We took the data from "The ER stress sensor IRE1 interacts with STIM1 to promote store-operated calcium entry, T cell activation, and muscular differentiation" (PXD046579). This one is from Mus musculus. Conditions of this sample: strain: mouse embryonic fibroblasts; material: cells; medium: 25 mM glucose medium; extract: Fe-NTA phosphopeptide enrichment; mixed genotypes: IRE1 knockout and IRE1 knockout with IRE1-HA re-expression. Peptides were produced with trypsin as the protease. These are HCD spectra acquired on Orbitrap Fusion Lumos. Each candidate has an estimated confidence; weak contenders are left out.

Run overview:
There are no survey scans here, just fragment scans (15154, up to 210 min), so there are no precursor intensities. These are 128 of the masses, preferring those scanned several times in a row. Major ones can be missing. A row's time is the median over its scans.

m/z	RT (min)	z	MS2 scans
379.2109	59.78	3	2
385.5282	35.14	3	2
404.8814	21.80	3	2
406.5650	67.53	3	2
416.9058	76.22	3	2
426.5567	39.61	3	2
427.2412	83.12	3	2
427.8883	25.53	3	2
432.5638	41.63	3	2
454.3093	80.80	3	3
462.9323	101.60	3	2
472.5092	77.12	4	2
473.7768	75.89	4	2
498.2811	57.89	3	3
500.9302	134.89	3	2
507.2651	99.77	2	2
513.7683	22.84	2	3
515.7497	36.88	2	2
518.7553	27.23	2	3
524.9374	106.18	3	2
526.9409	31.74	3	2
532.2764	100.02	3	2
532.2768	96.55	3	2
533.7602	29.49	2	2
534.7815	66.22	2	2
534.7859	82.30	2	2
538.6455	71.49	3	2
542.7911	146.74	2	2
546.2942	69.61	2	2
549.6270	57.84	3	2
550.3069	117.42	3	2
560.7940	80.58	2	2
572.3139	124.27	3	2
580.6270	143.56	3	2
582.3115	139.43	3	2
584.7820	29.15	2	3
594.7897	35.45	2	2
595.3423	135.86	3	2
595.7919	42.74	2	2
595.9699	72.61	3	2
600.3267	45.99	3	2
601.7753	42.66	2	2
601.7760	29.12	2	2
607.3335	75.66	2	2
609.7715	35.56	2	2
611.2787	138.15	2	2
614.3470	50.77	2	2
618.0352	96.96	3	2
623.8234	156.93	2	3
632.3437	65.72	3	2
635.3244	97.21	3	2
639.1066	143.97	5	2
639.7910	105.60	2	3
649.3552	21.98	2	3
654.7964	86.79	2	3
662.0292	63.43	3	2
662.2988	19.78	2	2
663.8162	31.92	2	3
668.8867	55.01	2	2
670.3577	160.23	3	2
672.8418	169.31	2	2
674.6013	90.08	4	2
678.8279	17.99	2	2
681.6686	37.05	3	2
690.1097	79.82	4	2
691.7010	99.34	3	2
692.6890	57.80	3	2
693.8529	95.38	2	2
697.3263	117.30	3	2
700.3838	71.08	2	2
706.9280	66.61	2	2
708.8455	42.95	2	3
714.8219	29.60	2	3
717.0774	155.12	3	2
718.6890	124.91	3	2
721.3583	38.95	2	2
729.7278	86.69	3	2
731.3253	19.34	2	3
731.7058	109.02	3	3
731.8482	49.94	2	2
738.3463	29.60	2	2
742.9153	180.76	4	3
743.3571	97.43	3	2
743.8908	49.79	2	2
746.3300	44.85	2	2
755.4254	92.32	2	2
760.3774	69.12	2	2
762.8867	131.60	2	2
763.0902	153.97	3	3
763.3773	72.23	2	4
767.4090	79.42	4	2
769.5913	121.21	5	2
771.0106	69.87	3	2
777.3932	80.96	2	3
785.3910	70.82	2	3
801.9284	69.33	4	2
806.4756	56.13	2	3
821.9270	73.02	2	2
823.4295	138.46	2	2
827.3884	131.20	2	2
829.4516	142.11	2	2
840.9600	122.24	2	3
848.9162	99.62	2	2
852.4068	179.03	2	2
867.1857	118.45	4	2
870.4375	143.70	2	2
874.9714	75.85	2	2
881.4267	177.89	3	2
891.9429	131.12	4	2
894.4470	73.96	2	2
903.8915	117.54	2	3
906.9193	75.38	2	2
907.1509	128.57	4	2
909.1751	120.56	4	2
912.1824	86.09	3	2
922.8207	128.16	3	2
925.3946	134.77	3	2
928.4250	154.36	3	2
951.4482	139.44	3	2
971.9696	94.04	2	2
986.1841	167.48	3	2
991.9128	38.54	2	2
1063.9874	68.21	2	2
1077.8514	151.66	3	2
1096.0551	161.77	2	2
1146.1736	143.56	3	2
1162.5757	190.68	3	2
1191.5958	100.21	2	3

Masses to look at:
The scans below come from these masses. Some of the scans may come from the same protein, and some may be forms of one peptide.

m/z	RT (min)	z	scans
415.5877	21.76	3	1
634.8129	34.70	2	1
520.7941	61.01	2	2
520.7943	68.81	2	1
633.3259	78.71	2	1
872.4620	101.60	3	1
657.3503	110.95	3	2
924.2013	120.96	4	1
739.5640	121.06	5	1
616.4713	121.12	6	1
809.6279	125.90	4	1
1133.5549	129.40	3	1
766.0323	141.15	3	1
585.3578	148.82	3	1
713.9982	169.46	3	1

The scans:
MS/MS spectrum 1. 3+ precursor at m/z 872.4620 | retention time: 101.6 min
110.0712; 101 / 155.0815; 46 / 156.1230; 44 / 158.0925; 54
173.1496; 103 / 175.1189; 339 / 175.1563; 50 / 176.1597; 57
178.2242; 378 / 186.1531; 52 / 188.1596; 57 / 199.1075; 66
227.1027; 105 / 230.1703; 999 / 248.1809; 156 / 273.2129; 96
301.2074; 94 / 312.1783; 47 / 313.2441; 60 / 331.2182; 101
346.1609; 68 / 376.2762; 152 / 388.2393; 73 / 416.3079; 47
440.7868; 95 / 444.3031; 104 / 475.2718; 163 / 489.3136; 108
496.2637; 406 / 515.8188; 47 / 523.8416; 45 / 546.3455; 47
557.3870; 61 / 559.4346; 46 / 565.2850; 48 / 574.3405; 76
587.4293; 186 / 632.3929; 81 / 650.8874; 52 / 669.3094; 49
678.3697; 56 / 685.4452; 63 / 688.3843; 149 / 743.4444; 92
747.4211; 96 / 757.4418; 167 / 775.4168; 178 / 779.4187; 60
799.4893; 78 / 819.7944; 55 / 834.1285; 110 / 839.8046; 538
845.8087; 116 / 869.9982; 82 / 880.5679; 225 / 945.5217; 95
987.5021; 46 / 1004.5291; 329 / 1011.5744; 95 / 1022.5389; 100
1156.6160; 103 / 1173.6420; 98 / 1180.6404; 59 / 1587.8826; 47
Ions assigned: 230.1703 -> cleaved tag, 839.8046 -> precursor-H3PO4+++, 496.2637 -> y4, 175.1189 -> y1, 1004.5291 -> y9-H3PO4, 775.4168 -> b6, 757.4418 -> b11++, 475.2718 -> b3, 688.3843 -> b5, 1156.6160 -> b10, 110.0712 -> imm. H, 273.2129 -> a1, 747.4211 -> a6, 1011.5744 -> b16-H3PO4++, 301.2074 -> b1, 869.9982 -> b13++, 574.3405 -> b4, 388.2393 -> b2, 779.4187 -> y7-H3PO4, 678.3697 -> y6-H3PO4, 158.0925 -> y1-NH3, 565.2850 -> y5-H3PO4, 546.3455 -> a4, 312.1783 -> y2
Peptide: (+229.16)-ASSVNSPLGNK(+229.16)PQTLS(+79.97)PSHR
Confidence: 0.99
Protein: Zinc finger C2HC domain-containing protein 1A (Zc2hc1a, Q8BJH1)

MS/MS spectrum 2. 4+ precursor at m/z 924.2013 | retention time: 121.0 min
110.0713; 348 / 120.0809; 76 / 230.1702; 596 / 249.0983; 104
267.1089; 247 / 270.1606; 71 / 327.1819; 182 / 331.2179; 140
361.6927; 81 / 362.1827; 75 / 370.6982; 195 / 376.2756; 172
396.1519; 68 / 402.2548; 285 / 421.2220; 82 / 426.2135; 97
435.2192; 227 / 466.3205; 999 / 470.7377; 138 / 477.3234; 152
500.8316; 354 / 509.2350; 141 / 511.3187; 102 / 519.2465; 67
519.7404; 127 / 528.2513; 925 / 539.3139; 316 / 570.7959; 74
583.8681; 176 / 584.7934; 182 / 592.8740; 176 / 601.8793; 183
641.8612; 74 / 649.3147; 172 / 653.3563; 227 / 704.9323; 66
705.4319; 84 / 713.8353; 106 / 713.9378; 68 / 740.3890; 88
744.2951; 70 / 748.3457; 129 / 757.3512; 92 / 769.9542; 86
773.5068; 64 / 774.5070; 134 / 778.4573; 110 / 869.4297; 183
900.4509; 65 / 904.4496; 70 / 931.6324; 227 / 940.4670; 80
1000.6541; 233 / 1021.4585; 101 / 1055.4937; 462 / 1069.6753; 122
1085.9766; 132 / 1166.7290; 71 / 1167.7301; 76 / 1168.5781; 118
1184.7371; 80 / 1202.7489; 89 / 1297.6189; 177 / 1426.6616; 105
Ions assigned: 466.3205 -> y4++, 528.2513 -> b8++, 230.1702 -> cleaved tag, 1055.4937 -> b8, 500.8316 -> y5-H3PO4++, 110.0713 -> imm. H, 539.3139 -> b3, 402.2548 -> b2, 267.1089 -> internal-EH, 1000.6541 -> y5-H3PO4, 435.2192 -> b6++, 653.3563 -> b4, 931.6324 -> y4, 370.6982 -> b5++, 869.4297 -> b6, 584.7934 -> b9++, 327.1819 -> b4++, 1297.6189 -> b10, 592.8740 -> y7-H3PO4++, 649.3147 -> b10++, 376.2756 -> y1, 477.3234 -> y2, 509.2350 -> internal-EHEL, 331.2179 -> b1, 470.7377 -> b7++, 748.3457 -> b12-H2O++, 519.7404 -> b8-NH3++, 1168.5781 -> b9, 778.4573 -> y10-H3PO4++, 713.8353 -> b11++, 1426.6616 -> b11, 249.0983 -> internal-EH-H2O, 511.3187 -> a3, 426.2135 -> b6-H2O++, 757.3512 -> b12++, 740.3890 -> b5, 361.6927 -> b5-H2O++, 1184.7371 -> y7-H3PO4, 940.4670 -> b7, 120.0809 -> imm. F, 362.1827 -> b5-NH3++, 641.8612 -> y7++, 270.1606 -> b3++, 713.9378 -> y9-H3PO4++, 396.1519 -> internal-EHE, 519.2465 -> b8-H2O++
Peptide: (+229.16)-TAHNSEADLEESFNEHELEPSS(+79.97)PK(+229.16)TK(+229.16)
Confidence: 0.99
Protein: PHD finger protein 6 (Phf6, Q9D4J7)

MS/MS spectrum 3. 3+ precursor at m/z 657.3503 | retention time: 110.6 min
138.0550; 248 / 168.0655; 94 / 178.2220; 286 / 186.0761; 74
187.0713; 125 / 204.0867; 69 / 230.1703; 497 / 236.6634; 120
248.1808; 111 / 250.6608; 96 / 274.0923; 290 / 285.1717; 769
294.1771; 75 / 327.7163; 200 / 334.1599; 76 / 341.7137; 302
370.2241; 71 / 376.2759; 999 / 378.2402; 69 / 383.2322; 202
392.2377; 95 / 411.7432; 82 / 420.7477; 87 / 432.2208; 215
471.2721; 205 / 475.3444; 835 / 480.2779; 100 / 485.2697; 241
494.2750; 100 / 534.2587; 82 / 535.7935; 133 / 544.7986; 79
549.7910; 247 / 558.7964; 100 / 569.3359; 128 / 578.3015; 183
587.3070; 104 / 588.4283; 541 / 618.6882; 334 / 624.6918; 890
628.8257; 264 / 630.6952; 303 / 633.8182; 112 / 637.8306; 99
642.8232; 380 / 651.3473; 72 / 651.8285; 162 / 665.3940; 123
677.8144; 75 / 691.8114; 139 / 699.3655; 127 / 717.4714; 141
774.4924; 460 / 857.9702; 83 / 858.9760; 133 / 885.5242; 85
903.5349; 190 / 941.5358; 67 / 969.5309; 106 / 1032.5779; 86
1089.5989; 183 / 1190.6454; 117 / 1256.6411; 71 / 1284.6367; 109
Ions assigned: 376.2759 -> y1, 624.6918 -> precursor-H3PO4+++, 475.3444 -> y2, 285.1717 -> b3-H3PO4++, 588.4283 -> y3, 230.1703 -> cleaved tag, 774.4924 -> y5, 642.8232 -> b10-H3PO4++, 341.7137 -> b4-H3PO4++, 549.7910 -> b8-H3PO4++, 485.2697 -> b7-H3PO4++, 432.2208 -> b5-H2O++, 903.5349 -> y6, 1089.5989 -> y8, 578.3015 -> b9-H3PO4++, 717.4714 -> y4, 691.8114 -> b10++, 569.3359 -> b3-H3PO4, 699.3655 -> b11-H3PO4++, 187.0713 -> internal-GE, 1190.6454 -> y9, 1284.6367 -> b10-H3PO4, 969.5309 -> b7-H3PO4, 250.6608 -> b2++, 392.2377 -> b5-H3PO4++, 420.7477 -> b6-H3PO4++, 1032.5779 -> y7, 885.5242 -> y6-H2O, 534.2587 -> b7++, 334.1599 -> b3++, 651.3473 -> precursor-H2O+++
Peptide: (+229.16)-RNS(+79.97)LTGEEGELVK(+229.16)
Confidence: 0.99
Protein: Sphingosine-1-phosphate phosphatase 1 (Sgpp1, Q9JI99)

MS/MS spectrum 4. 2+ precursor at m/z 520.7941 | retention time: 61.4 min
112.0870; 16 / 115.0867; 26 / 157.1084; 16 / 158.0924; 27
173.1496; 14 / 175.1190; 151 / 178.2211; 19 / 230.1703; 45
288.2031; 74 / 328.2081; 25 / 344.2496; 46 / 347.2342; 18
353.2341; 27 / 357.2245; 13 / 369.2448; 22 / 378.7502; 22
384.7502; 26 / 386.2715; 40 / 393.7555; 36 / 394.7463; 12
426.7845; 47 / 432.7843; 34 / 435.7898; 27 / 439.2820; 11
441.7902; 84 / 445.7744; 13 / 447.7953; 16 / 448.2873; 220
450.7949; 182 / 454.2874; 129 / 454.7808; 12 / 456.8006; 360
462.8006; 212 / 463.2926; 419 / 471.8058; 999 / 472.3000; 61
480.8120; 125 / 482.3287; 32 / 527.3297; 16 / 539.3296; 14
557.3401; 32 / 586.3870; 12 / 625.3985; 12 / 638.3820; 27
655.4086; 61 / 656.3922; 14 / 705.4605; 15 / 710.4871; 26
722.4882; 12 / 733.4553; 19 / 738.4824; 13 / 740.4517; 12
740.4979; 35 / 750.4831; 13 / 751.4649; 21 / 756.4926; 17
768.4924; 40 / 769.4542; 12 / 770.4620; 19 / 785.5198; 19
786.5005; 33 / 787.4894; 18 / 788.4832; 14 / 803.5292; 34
Ions assigned: -
Peptide: no confident match

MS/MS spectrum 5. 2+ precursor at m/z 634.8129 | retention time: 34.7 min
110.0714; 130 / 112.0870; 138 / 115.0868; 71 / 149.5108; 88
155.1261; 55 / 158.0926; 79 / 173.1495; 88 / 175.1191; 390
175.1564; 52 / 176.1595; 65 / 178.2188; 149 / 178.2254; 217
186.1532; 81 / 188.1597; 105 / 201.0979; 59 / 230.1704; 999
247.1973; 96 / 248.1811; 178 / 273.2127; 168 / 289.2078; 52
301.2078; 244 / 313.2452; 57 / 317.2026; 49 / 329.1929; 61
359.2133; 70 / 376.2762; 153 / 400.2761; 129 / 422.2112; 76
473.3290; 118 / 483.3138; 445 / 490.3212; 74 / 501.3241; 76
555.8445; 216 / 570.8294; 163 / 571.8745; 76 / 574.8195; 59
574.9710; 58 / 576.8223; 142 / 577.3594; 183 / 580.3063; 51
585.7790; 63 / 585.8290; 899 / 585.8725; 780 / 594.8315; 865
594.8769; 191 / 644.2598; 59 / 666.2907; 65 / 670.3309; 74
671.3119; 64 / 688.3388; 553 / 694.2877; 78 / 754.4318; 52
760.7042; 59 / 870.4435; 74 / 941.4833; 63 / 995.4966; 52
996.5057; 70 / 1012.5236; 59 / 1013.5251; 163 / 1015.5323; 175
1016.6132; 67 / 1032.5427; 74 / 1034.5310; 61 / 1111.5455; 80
Ions assigned: 230.1704 -> cleaved tag, 585.8290 -> precursor-H3PO4++, 688.3388 -> y6, 483.3138 -> b3-H3PO4, 175.1191 -> y1, 301.2078 -> b1, 273.2127 -> a1, 112.0870 -> imm. R-NH3, 400.2761 -> b2, 158.0926 -> y1-NH3, 870.4435 -> y8-H3PO4, 670.3309 -> y6-H2O, 671.3119 -> y6-NH3, 754.4318 -> b6-H3PO4
Peptide: (+229.16)-AVT(+79.97)PSSNQR
Confidence: 0.85
Protein: Protein TASOR 2 (Tasor2, Q5DTT3)

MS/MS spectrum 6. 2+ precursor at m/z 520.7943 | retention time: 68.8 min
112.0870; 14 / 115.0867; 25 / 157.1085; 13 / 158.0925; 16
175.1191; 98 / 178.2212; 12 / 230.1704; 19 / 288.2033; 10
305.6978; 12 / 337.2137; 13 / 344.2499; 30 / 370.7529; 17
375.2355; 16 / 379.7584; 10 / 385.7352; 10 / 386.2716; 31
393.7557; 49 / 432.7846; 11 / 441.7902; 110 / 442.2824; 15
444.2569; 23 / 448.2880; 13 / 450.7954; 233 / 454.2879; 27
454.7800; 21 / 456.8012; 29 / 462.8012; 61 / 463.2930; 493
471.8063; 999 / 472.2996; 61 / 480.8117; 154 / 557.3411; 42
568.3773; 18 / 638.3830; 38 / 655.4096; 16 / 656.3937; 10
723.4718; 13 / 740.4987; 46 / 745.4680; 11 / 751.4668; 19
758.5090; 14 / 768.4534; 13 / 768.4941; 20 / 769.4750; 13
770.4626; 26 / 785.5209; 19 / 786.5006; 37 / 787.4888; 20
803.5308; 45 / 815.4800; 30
Ions assigned: 175.1191 -> y1, 638.3830 -> b4, 230.1704 -> cleaved tag, 158.0925 -> y1-NH3, 112.0870 -> imm. R-NH3, 157.1085 -> y1-H2O
Peptide: (+229.16)-AIHSNNR
Confidence: 0.30
Protein: Protein-glutamine gamma-glutamyltransferase K (Tgm1, Q9JLF6), if the peptide is right

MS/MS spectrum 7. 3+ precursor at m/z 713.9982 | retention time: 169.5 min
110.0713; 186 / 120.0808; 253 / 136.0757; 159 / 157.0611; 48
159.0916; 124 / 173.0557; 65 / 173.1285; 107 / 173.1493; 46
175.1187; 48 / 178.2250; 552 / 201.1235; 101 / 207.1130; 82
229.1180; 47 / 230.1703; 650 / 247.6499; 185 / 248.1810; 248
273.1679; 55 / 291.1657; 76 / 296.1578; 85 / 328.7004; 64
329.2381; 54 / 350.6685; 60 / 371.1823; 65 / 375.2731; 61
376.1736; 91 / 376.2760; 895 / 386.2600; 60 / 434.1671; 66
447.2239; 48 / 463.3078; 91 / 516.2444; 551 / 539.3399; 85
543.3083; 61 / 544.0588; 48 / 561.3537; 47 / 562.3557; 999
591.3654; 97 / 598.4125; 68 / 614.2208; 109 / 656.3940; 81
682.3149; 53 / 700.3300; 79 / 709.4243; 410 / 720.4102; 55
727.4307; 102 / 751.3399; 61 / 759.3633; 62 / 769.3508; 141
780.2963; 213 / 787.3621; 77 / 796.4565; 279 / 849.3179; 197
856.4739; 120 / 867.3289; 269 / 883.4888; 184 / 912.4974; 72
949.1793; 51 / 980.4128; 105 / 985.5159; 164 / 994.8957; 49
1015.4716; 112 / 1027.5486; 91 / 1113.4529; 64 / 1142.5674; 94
Ions assigned: 562.3557 -> y2, 376.2760 -> y1, 230.1703 -> cleaved tag, 516.2444 -> b3-H3PO4, 709.4243 -> y3, 796.4565 -> y4, 867.3289 -> b6-H2O, 120.0808 -> imm. F, 780.2963 -> b5-H2O, 883.4888 -> y5, 159.0916 -> imm. W, 1015.4716 -> b8-H3PO4, 614.2208 -> b3, 173.1285 -> internal-SL-CO, 980.4128 -> b7-H2O, 201.1235 -> internal-SL, 1142.5674 -> y8, 1027.5486 -> y7, 700.3300 -> b5-H3PO4, 787.3621 -> b6-H3PO4, 173.0557 -> internal-DG, 1113.4529 -> b8, 273.1679 -> y2-NH3++, 447.2239 -> b2, 229.1180 -> internal-LD
Peptide: (+229.16)-GC(+57.02)S(+79.97)PSSLDGSSSFWK(+229.16)
Confidence: 0.99
Protein: Protein TASOR 2 (Tasor2, Q5DTT3)

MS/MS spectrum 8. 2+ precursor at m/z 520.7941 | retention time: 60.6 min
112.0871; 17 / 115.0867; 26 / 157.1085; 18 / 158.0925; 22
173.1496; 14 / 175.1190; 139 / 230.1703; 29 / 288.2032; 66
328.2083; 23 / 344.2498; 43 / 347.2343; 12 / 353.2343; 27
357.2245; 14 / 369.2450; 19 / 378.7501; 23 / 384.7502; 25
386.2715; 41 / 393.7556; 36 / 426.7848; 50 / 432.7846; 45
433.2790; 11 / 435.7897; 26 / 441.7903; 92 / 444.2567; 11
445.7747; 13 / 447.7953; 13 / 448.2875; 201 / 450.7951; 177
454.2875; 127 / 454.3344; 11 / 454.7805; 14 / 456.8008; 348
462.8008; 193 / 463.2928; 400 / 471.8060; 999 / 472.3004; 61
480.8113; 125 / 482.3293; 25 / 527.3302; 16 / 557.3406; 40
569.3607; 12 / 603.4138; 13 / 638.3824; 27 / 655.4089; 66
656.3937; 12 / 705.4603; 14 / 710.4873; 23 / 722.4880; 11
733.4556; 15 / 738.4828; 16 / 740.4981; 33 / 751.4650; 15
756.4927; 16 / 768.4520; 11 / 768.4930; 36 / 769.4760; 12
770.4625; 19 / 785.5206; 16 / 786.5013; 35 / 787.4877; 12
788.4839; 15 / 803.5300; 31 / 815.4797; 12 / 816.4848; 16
Ions assigned: -
Peptide: unknown

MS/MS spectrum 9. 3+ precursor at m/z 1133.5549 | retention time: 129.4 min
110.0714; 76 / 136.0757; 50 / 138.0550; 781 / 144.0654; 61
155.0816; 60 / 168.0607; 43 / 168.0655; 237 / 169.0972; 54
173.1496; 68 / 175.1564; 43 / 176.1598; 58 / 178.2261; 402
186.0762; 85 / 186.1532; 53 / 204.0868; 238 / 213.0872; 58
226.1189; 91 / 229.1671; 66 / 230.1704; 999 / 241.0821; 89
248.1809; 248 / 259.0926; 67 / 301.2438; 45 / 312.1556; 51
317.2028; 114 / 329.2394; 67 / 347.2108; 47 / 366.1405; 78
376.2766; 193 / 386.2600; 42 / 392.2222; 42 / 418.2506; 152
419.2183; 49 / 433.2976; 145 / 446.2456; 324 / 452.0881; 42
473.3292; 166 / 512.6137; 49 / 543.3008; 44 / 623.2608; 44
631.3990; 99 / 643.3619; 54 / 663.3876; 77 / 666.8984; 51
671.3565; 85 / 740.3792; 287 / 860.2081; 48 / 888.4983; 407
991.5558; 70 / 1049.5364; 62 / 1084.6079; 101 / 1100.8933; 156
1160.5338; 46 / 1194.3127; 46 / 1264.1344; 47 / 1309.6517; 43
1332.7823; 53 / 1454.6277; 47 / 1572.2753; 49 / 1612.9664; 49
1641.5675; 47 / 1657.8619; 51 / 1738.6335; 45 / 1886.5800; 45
Ions assigned: 230.1704 -> cleaved tag, 888.4983 -> y6, 446.2456 -> b2, 740.3792 -> b5-H3PO4, 376.2766 -> y1, 1100.8933 -> precursor-H3PO4+++, 418.2506 -> a2, 433.2976 -> y2, 317.2028 -> b1, 671.3565 -> b4, 663.3876 -> y4, 643.3619 -> a4, 1332.7823 -> y8, 666.8984 -> y8++, 543.3008 -> b3, 1309.6517 -> b10-H3PO4
Peptide: (+229.16)-SEPQS(+79.97)PTEELSEAENESK(+229.16)PQTEGK(+229.16)
Confidence: 0.90
Protein: Sorting nexin-19 (Snx19, Q6P4T1)

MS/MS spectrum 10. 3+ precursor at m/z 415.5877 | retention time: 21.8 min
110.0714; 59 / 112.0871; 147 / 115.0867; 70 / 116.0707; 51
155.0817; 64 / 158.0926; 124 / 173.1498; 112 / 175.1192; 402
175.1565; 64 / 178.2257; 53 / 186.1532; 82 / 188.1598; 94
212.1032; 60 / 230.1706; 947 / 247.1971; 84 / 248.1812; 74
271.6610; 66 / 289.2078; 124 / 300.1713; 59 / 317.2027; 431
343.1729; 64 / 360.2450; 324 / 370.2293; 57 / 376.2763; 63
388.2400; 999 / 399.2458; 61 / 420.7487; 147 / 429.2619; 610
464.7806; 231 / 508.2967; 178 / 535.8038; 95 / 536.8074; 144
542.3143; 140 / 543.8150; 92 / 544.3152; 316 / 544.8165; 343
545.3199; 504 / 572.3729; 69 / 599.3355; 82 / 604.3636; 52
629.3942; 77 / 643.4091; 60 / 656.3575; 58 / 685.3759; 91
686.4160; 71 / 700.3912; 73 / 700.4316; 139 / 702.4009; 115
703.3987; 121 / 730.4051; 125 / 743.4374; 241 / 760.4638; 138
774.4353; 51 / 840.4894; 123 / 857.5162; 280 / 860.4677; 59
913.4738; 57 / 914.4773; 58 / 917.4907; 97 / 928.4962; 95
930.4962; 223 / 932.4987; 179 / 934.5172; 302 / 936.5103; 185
Ions assigned: 388.2400 -> b2, 230.1706 -> cleaved tag, 429.2619 -> y7++, 317.2027 -> b1, 175.1192 -> y1, 360.2450 -> a2, 857.5162 -> y7, 743.4374 -> y6-NH3, 464.7806 -> y8++, 420.7487 -> y7-NH3++, 112.0871 -> imm. R-NH3, 542.3143 -> b4, 760.4638 -> y6, 158.0926 -> y1-NH3, 289.2078 -> a1, 840.4894 -> y7-NH3, 599.3355 -> b5, 629.3942 -> y4-NH3, 686.4160 -> y5-NH3, 572.3729 -> y3-NH3, 155.0817 -> internal-PG, 212.1032 -> internal-PGG, 656.3575 -> b6, 370.2293 -> b2-H2O
Peptide: (+229.16)-SAPGGGGK(+229.16)R
Confidence: 0.99
Protein: LIM and SH3 domain protein 1 (Lasp1, Q61792)

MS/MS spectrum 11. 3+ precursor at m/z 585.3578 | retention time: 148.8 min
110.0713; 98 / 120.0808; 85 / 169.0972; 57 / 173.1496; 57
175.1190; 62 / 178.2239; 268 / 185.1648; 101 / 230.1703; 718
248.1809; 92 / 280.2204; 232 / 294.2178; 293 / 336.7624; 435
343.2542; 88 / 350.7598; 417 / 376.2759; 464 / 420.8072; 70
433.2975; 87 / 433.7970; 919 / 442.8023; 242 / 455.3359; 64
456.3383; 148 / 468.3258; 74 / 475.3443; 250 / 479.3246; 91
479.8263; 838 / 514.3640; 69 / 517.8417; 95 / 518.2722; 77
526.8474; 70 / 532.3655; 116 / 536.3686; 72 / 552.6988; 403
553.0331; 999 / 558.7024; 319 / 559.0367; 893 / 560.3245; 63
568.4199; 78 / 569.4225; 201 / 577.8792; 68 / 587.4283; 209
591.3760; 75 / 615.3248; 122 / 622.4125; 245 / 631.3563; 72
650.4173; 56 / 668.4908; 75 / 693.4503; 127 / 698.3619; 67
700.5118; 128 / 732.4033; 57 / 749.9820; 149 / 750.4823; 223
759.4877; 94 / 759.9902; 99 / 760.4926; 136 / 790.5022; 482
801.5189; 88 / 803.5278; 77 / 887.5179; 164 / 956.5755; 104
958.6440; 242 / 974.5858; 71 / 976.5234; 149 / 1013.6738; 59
Ions assigned: 433.7970 -> b4-H3PO4++, 230.1703 -> cleaved tag, 790.5022 -> y5, 376.2759 -> y1, 350.7598 -> b2++, 552.6988 -> precursor-H3PO4+++, 294.2178 -> b1++, 475.3443 -> y2, 622.4125 -> y3, 587.4283 -> b1, 700.5118 -> b2, 693.4503 -> y4, 956.5755 -> y7-H3PO4, 517.8417 -> b6-H3PO4++, 120.0808 -> imm. F, 591.3760 -> b7-H3PO4++, 631.3563 -> b7-H2O++
Peptide: (+229.16)-K(+229.16)LPS(+79.97)PAFVK(+229.16)
Confidence: 0.99
Protein: Protein TASOR 2 (Tasor2, Q5DTT3)

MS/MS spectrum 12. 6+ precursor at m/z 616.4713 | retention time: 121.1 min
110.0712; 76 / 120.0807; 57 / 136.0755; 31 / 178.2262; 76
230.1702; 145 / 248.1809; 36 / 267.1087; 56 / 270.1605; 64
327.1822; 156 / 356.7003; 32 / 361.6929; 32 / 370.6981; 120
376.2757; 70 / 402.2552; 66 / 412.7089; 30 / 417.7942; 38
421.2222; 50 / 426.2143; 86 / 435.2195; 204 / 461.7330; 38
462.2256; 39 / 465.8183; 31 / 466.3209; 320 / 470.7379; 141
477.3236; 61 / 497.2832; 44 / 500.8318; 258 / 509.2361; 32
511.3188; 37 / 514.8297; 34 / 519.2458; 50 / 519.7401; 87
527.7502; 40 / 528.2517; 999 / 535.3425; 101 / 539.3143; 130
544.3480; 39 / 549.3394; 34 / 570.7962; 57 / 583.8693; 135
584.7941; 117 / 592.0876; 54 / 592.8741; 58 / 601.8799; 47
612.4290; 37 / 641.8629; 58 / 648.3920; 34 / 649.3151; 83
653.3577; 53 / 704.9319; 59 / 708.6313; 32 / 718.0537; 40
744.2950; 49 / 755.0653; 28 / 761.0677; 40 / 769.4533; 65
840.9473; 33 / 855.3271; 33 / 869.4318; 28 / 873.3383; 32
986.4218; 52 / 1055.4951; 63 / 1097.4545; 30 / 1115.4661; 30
The same neutral mass as scan 2, at another charge and at about the same time. Recurring here: that scan's b8, b8++, b9++, b10++, y1, y2, y4++ and y7++.
Ions assigned: 528.2517 -> b8++, 466.3209 -> y4++, 500.8318 -> y5-H3PO4++, 435.2195 -> b6++, 327.1822 -> b4++, 230.1702 -> cleaved tag, 470.7379 -> b7++, 539.3143 -> b3, 370.6981 -> b5++, 584.7941 -> b9++, 519.7401 -> b8-NH3++, 426.2143 -> b6-H2O++, 649.3151 -> b10++, 110.0712 -> imm. H, 376.2757 -> y1, 402.2552 -> b2, 270.1605 -> b3++, 1055.4951 -> b8, 477.3236 -> y2, 592.8741 -> y7-H3PO4++, 641.8629 -> y7++, 120.0807 -> imm. F, 267.1087 -> internal-EH, 653.3577 -> b4, 519.2458 -> b8-H2O++, 544.3480 -> y6-H3PO4++, 462.2256 -> b7-NH3++, 417.7942 -> y3++, 461.7330 -> b7-H2O++, 511.3188 -> a3, 509.2361 -> internal-EHEL, 361.6929 -> b5-H2O++, 869.4318 -> b6
Peptide: (+229.16)-TAHNSEADLEESFNEHELEPSS(+79.97)PK(+229.16)TK(+229.16)
Confidence: 0.95
Could also be: (+229.16)-TAHNSEADLEESFNEHELEPS(+79.97)SPK(+229.16)TK(+229.16) [0.05]
Protein: PHD finger protein 6 (Phf6, Q9D4J7)

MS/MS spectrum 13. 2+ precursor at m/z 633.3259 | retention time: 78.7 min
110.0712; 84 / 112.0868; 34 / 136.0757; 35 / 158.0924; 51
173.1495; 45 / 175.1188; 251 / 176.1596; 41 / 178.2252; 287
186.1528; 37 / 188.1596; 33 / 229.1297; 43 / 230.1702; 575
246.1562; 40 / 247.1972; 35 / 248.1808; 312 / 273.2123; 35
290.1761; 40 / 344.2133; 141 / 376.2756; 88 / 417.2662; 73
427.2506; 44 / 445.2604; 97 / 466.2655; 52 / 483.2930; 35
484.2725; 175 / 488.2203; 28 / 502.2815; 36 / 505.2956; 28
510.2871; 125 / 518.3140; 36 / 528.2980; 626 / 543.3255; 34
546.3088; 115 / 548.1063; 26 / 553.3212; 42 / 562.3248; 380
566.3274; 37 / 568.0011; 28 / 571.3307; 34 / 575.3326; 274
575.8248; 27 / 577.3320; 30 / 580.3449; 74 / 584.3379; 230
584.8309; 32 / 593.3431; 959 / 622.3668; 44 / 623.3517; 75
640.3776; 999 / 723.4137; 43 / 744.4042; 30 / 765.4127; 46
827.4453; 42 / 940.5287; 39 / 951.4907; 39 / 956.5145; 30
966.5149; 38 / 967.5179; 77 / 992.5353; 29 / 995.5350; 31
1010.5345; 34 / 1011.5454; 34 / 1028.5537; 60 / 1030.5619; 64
Ions assigned: 640.3776 -> y6, 528.2980 -> b3-H3PO4, 230.1702 -> cleaved tag, 175.1188 -> y1, 584.3379 -> precursor-H3PO4++, 344.2133 -> b1, 445.2604 -> b2, 623.3517 -> y6-NH3, 417.2662 -> a2, 466.2655 -> internal-PPSLA, 158.0924 -> y1-NH3, 427.2506 -> b2-H2O, 622.3668 -> y6-H2O, 723.4137 -> y7-H3PO4, 229.1297 -> y2-NH3, 246.1562 -> y2, 112.0868 -> imm. R-NH3, 543.3255 -> y5
Peptide: (+229.16)-NTT(+79.97)PPSLAR
Confidence: 0.99
Protein: Zinc finger C2HC domain-containing protein 1A (Zc2hc1a, Q8BJH1)

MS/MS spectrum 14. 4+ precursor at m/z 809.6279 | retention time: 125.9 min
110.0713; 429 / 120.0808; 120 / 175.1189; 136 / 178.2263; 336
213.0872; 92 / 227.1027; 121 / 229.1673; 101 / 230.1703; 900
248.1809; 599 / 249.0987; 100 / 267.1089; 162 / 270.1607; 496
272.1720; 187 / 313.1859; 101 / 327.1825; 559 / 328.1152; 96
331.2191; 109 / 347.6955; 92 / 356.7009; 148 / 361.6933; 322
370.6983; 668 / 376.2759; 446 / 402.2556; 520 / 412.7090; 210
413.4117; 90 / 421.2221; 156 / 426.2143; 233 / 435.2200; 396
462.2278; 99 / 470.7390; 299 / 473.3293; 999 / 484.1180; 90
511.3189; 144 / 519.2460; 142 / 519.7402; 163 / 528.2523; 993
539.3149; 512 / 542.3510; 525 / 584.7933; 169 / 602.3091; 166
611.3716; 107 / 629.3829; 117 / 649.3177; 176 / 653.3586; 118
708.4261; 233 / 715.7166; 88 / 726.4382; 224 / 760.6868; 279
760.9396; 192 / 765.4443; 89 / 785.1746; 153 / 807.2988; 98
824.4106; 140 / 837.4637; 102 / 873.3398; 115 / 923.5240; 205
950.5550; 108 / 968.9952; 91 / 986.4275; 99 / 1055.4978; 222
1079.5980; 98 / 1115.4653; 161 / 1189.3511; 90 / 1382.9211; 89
Compared with scan 2, this peptide measures about 458.29 Da lighter. Recurring here: that scan's b5++, b6++, b7++, b8, b8++, b9++, b10++ and y1. Shifted by that mass, divided by the ion's charge: that scan's y4 to 473.3293 (y2 here), y7++ to 412.7090 (y5++ here).
Ions assigned: 473.3293 -> y2, 528.2523 -> b8++, 230.1703 -> cleaved tag, 370.6983 -> b5++, 327.1825 -> b4++, 542.3510 -> y3-H3PO4, 402.2556 -> b2, 539.3149 -> b3, 270.1607 -> b3++, 376.2759 -> y1, 110.0713 -> imm. H, 435.2200 -> b6++, 361.6933 -> b5-H2O++, 470.7390 -> b7++, 426.2143 -> b6-H2O++, 726.4382 -> y5-H3PO4, 1055.4978 -> b8, 412.7090 -> y5++, 649.3177 -> b10++, 584.7933 -> b9++, 519.7402 -> b8-NH3++, 267.1089 -> internal-EH, 511.3189 -> a3, 519.2460 -> b8-H2O++, 824.4106 -> y5, 227.1027 -> internal-EP, 120.0808 -> imm. F, 653.3586 -> b4, 629.3829 -> y4-H3PO4, 331.2191 -> b1, 249.0987 -> internal-EH-H2O, 462.2278 -> b7-NH3++
Peptide: (+229.16)-TAHNSEADLEESFNEHELEPSS(+79.97)PK(+229.16)
Confidence: 0.98
Protein: PHD finger protein 6 (Phf6, Q9D4J7)

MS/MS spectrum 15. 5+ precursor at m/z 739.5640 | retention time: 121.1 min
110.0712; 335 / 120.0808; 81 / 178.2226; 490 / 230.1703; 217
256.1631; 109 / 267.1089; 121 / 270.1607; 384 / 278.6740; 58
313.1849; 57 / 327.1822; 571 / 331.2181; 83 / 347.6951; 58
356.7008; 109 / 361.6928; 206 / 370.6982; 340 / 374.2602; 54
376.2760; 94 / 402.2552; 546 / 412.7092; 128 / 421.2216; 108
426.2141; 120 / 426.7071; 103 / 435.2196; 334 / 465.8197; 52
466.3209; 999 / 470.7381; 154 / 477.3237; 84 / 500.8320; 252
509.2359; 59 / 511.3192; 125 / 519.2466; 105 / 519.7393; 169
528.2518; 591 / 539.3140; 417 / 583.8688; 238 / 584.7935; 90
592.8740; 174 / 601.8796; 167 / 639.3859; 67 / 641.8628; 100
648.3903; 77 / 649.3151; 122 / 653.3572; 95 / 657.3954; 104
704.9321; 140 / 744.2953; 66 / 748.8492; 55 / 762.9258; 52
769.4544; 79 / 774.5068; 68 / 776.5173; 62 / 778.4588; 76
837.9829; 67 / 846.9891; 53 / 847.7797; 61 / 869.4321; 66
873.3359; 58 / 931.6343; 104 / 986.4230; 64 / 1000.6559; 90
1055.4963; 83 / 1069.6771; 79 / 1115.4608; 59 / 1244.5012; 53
The same neutral mass as scan 12, at another charge and at about the same time. Recurring here: that scan's b8, b8++, b9++, b10++, y1, y2, y4++ and y7++.
Ions assigned: 466.3209 -> y4++, 528.2518 -> b8++, 327.1822 -> b4++, 402.2552 -> b2, 539.3140 -> b3, 270.1607 -> b3++, 370.6982 -> b5++, 110.0712 -> imm. H, 435.2196 -> b6++, 500.8320 -> y5-H3PO4++, 230.1703 -> cleaved tag, 361.6928 -> b5-H2O++, 592.8740 -> y7-H3PO4++, 519.7393 -> b8-NH3++, 470.7381 -> b7++, 511.3192 -> a3, 649.3151 -> b10++, 267.1089 -> internal-EH, 426.2141 -> b6-H2O++, 519.2466 -> b8-H2O++, 931.6343 -> y4, 657.3954 -> y8-H3PO4++, 426.7071 -> b6-NH3++, 641.8628 -> y7++, 653.3572 -> b4, 376.2760 -> y1, 584.7935 -> b9++, 1000.6559 -> y5-H3PO4, 477.3237 -> y2, 1055.4963 -> b8, 331.2181 -> b1, 120.0808 -> imm. F, 778.4588 -> y10-H3PO4++, 869.4321 -> b6, 509.2359 -> internal-EHEL, 374.2602 -> a2, 846.9891 -> y11-H3PO4++, 762.9258 -> y9++
Peptide: (+229.16)-TAHNSEADLEESFNEHELEPSS(+79.97)PK(+229.16)TK(+229.16)
Confidence: 0.98
Protein: PHD finger protein 6 (Phf6, Q9D4J7)

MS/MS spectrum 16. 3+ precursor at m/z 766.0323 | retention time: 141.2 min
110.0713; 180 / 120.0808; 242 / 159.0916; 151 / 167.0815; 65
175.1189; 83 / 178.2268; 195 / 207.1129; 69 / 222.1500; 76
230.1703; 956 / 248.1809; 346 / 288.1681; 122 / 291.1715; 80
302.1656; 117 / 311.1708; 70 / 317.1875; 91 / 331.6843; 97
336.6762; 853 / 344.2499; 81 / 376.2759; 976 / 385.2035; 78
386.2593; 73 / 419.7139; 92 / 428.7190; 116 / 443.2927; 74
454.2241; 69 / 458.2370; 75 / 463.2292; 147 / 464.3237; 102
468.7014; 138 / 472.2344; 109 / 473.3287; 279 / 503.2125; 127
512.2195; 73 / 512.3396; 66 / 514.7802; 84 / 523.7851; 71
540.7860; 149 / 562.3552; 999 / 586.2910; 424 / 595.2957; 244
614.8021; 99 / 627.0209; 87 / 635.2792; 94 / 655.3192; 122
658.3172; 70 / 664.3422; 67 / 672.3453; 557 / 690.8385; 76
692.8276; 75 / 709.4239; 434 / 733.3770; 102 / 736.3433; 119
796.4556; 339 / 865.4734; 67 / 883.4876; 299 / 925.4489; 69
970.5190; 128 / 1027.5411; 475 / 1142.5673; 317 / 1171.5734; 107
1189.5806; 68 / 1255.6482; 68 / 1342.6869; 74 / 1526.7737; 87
Relative to scan 7, this peptide measures about 156.10 Da heavier. The peaks in common include scan 7's y1, y2, y3, y4, y5, y7 and y8.
Ions assigned: 562.3552 -> y2, 376.2759 -> y1, 230.1703 -> cleaved tag, 336.6762 -> b4-H3PO4++, 672.3453 -> b4-H3PO4, 1027.5411 -> y7, 709.4239 -> y3, 586.2910 -> b3-NH3, 796.4556 -> y4, 1142.5673 -> y8, 883.4876 -> y5, 120.0808 -> imm. F, 159.0916 -> imm. W, 468.7014 -> b6-H2O++, 970.5190 -> y6, 302.1656 -> b3++, 428.7190 -> b6-H3PO4++, 472.2344 -> b7-H3PO4++, 1171.5734 -> b9-H3PO4, 733.3770 -> precursor-H3PO4+++, 614.8021 -> b10-H3PO4++, 635.2792 -> b9++, 1526.7737 -> y12, 385.2035 -> b5-H3PO4++, 222.1500 -> b2++, 443.2927 -> b2, 1342.6869 -> y10, 512.2195 -> b7-H2O++, 658.3172 -> b11-H3PO4++, 1255.6482 -> y9, 865.4734 -> y5-H2O
Peptide: (+229.16)-RGC(+57.02)S(+79.97)PSSLDGSSSFWK(+229.16)
Confidence: 0.99
Protein: Protein TASOR 2 (Tasor2, Q5DTT3)

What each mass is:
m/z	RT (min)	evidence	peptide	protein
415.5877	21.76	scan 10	(+229.16)-SAPGGGGK(+229.16)R	Lasp1
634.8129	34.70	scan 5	(+229.16)-AVT(+79.97)PSSNQR	Tasor2
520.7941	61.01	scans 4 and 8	not assigned	-
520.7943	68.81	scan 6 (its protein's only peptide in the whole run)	(+229.16)-AIHSNNR (only a guess)	Tgm1, if the peptide is right (rests on one peptide)
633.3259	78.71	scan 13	(+229.16)-NTT(+79.97)PPSLAR	Zc2hc1a
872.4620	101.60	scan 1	(+229.16)-ASSVNSPLGNK(+229.16)PQTLS(+79.97)PSHR	Zc2hc1a
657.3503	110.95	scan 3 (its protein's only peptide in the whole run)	(+229.16)-RNS(+79.97)LTGEEGELVK(+229.16)	Sgpp1 (rests on one peptide)
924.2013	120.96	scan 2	(+229.16)-TAHNSEADLEESFNEHELEPSS(+79.97)PK(+229.16)TK(+229.16)	Phf6
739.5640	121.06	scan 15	(+229.16)-TAHNSEADLEESFNEHELEPSS(+79.97)PK(+229.16)TK(+229.16)	Phf6
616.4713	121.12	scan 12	(+229.16)-TAHNSEADLEESFNEHELEPSS(+79.97)PK(+229.16)TK(+229.16) (site uncertain)	Phf6
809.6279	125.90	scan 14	(+229.16)-TAHNSEADLEESFNEHELEPSS(+79.97)PK(+229.16)	Phf6
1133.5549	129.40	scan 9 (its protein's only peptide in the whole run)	(+229.16)-SEPQS(+79.97)PTEELSEAENESK(+229.16)PQTEGK(+229.16)	Snx19 (rests on one peptide)
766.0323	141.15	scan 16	(+229.16)-RGC(+57.02)S(+79.97)PSSLDGSSSFWK(+229.16)	Tasor2
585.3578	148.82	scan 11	(+229.16)-K(+229.16)LPS(+79.97)PAFVK(+229.16)	Tasor2
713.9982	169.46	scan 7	(+229.16)-GC(+57.02)S(+79.97)PSSLDGSSSFWK(+229.16)	Tasor2

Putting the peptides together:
- Scans 1 and 13: 2 peptides of Zinc finger C2HC domain-containing protein 1A (Zc2hc1a, Q8BJH1). These scans cover residues 207-226 and 241-249 of its 324 residues.
- Scans 2, 12, 14 and 15: 2 peptides of PHD finger protein 6 (Phf6, Q9D4J7). These scans cover residues 134-159 of its 364 residues.
- Scans 5, 7, 11 and 16: 4 peptides of Protein TASOR 2 (Tasor2, Q5DTT3). These scans cover residues 335-343, 665-673 and 2009-2024 of its 2382 residues.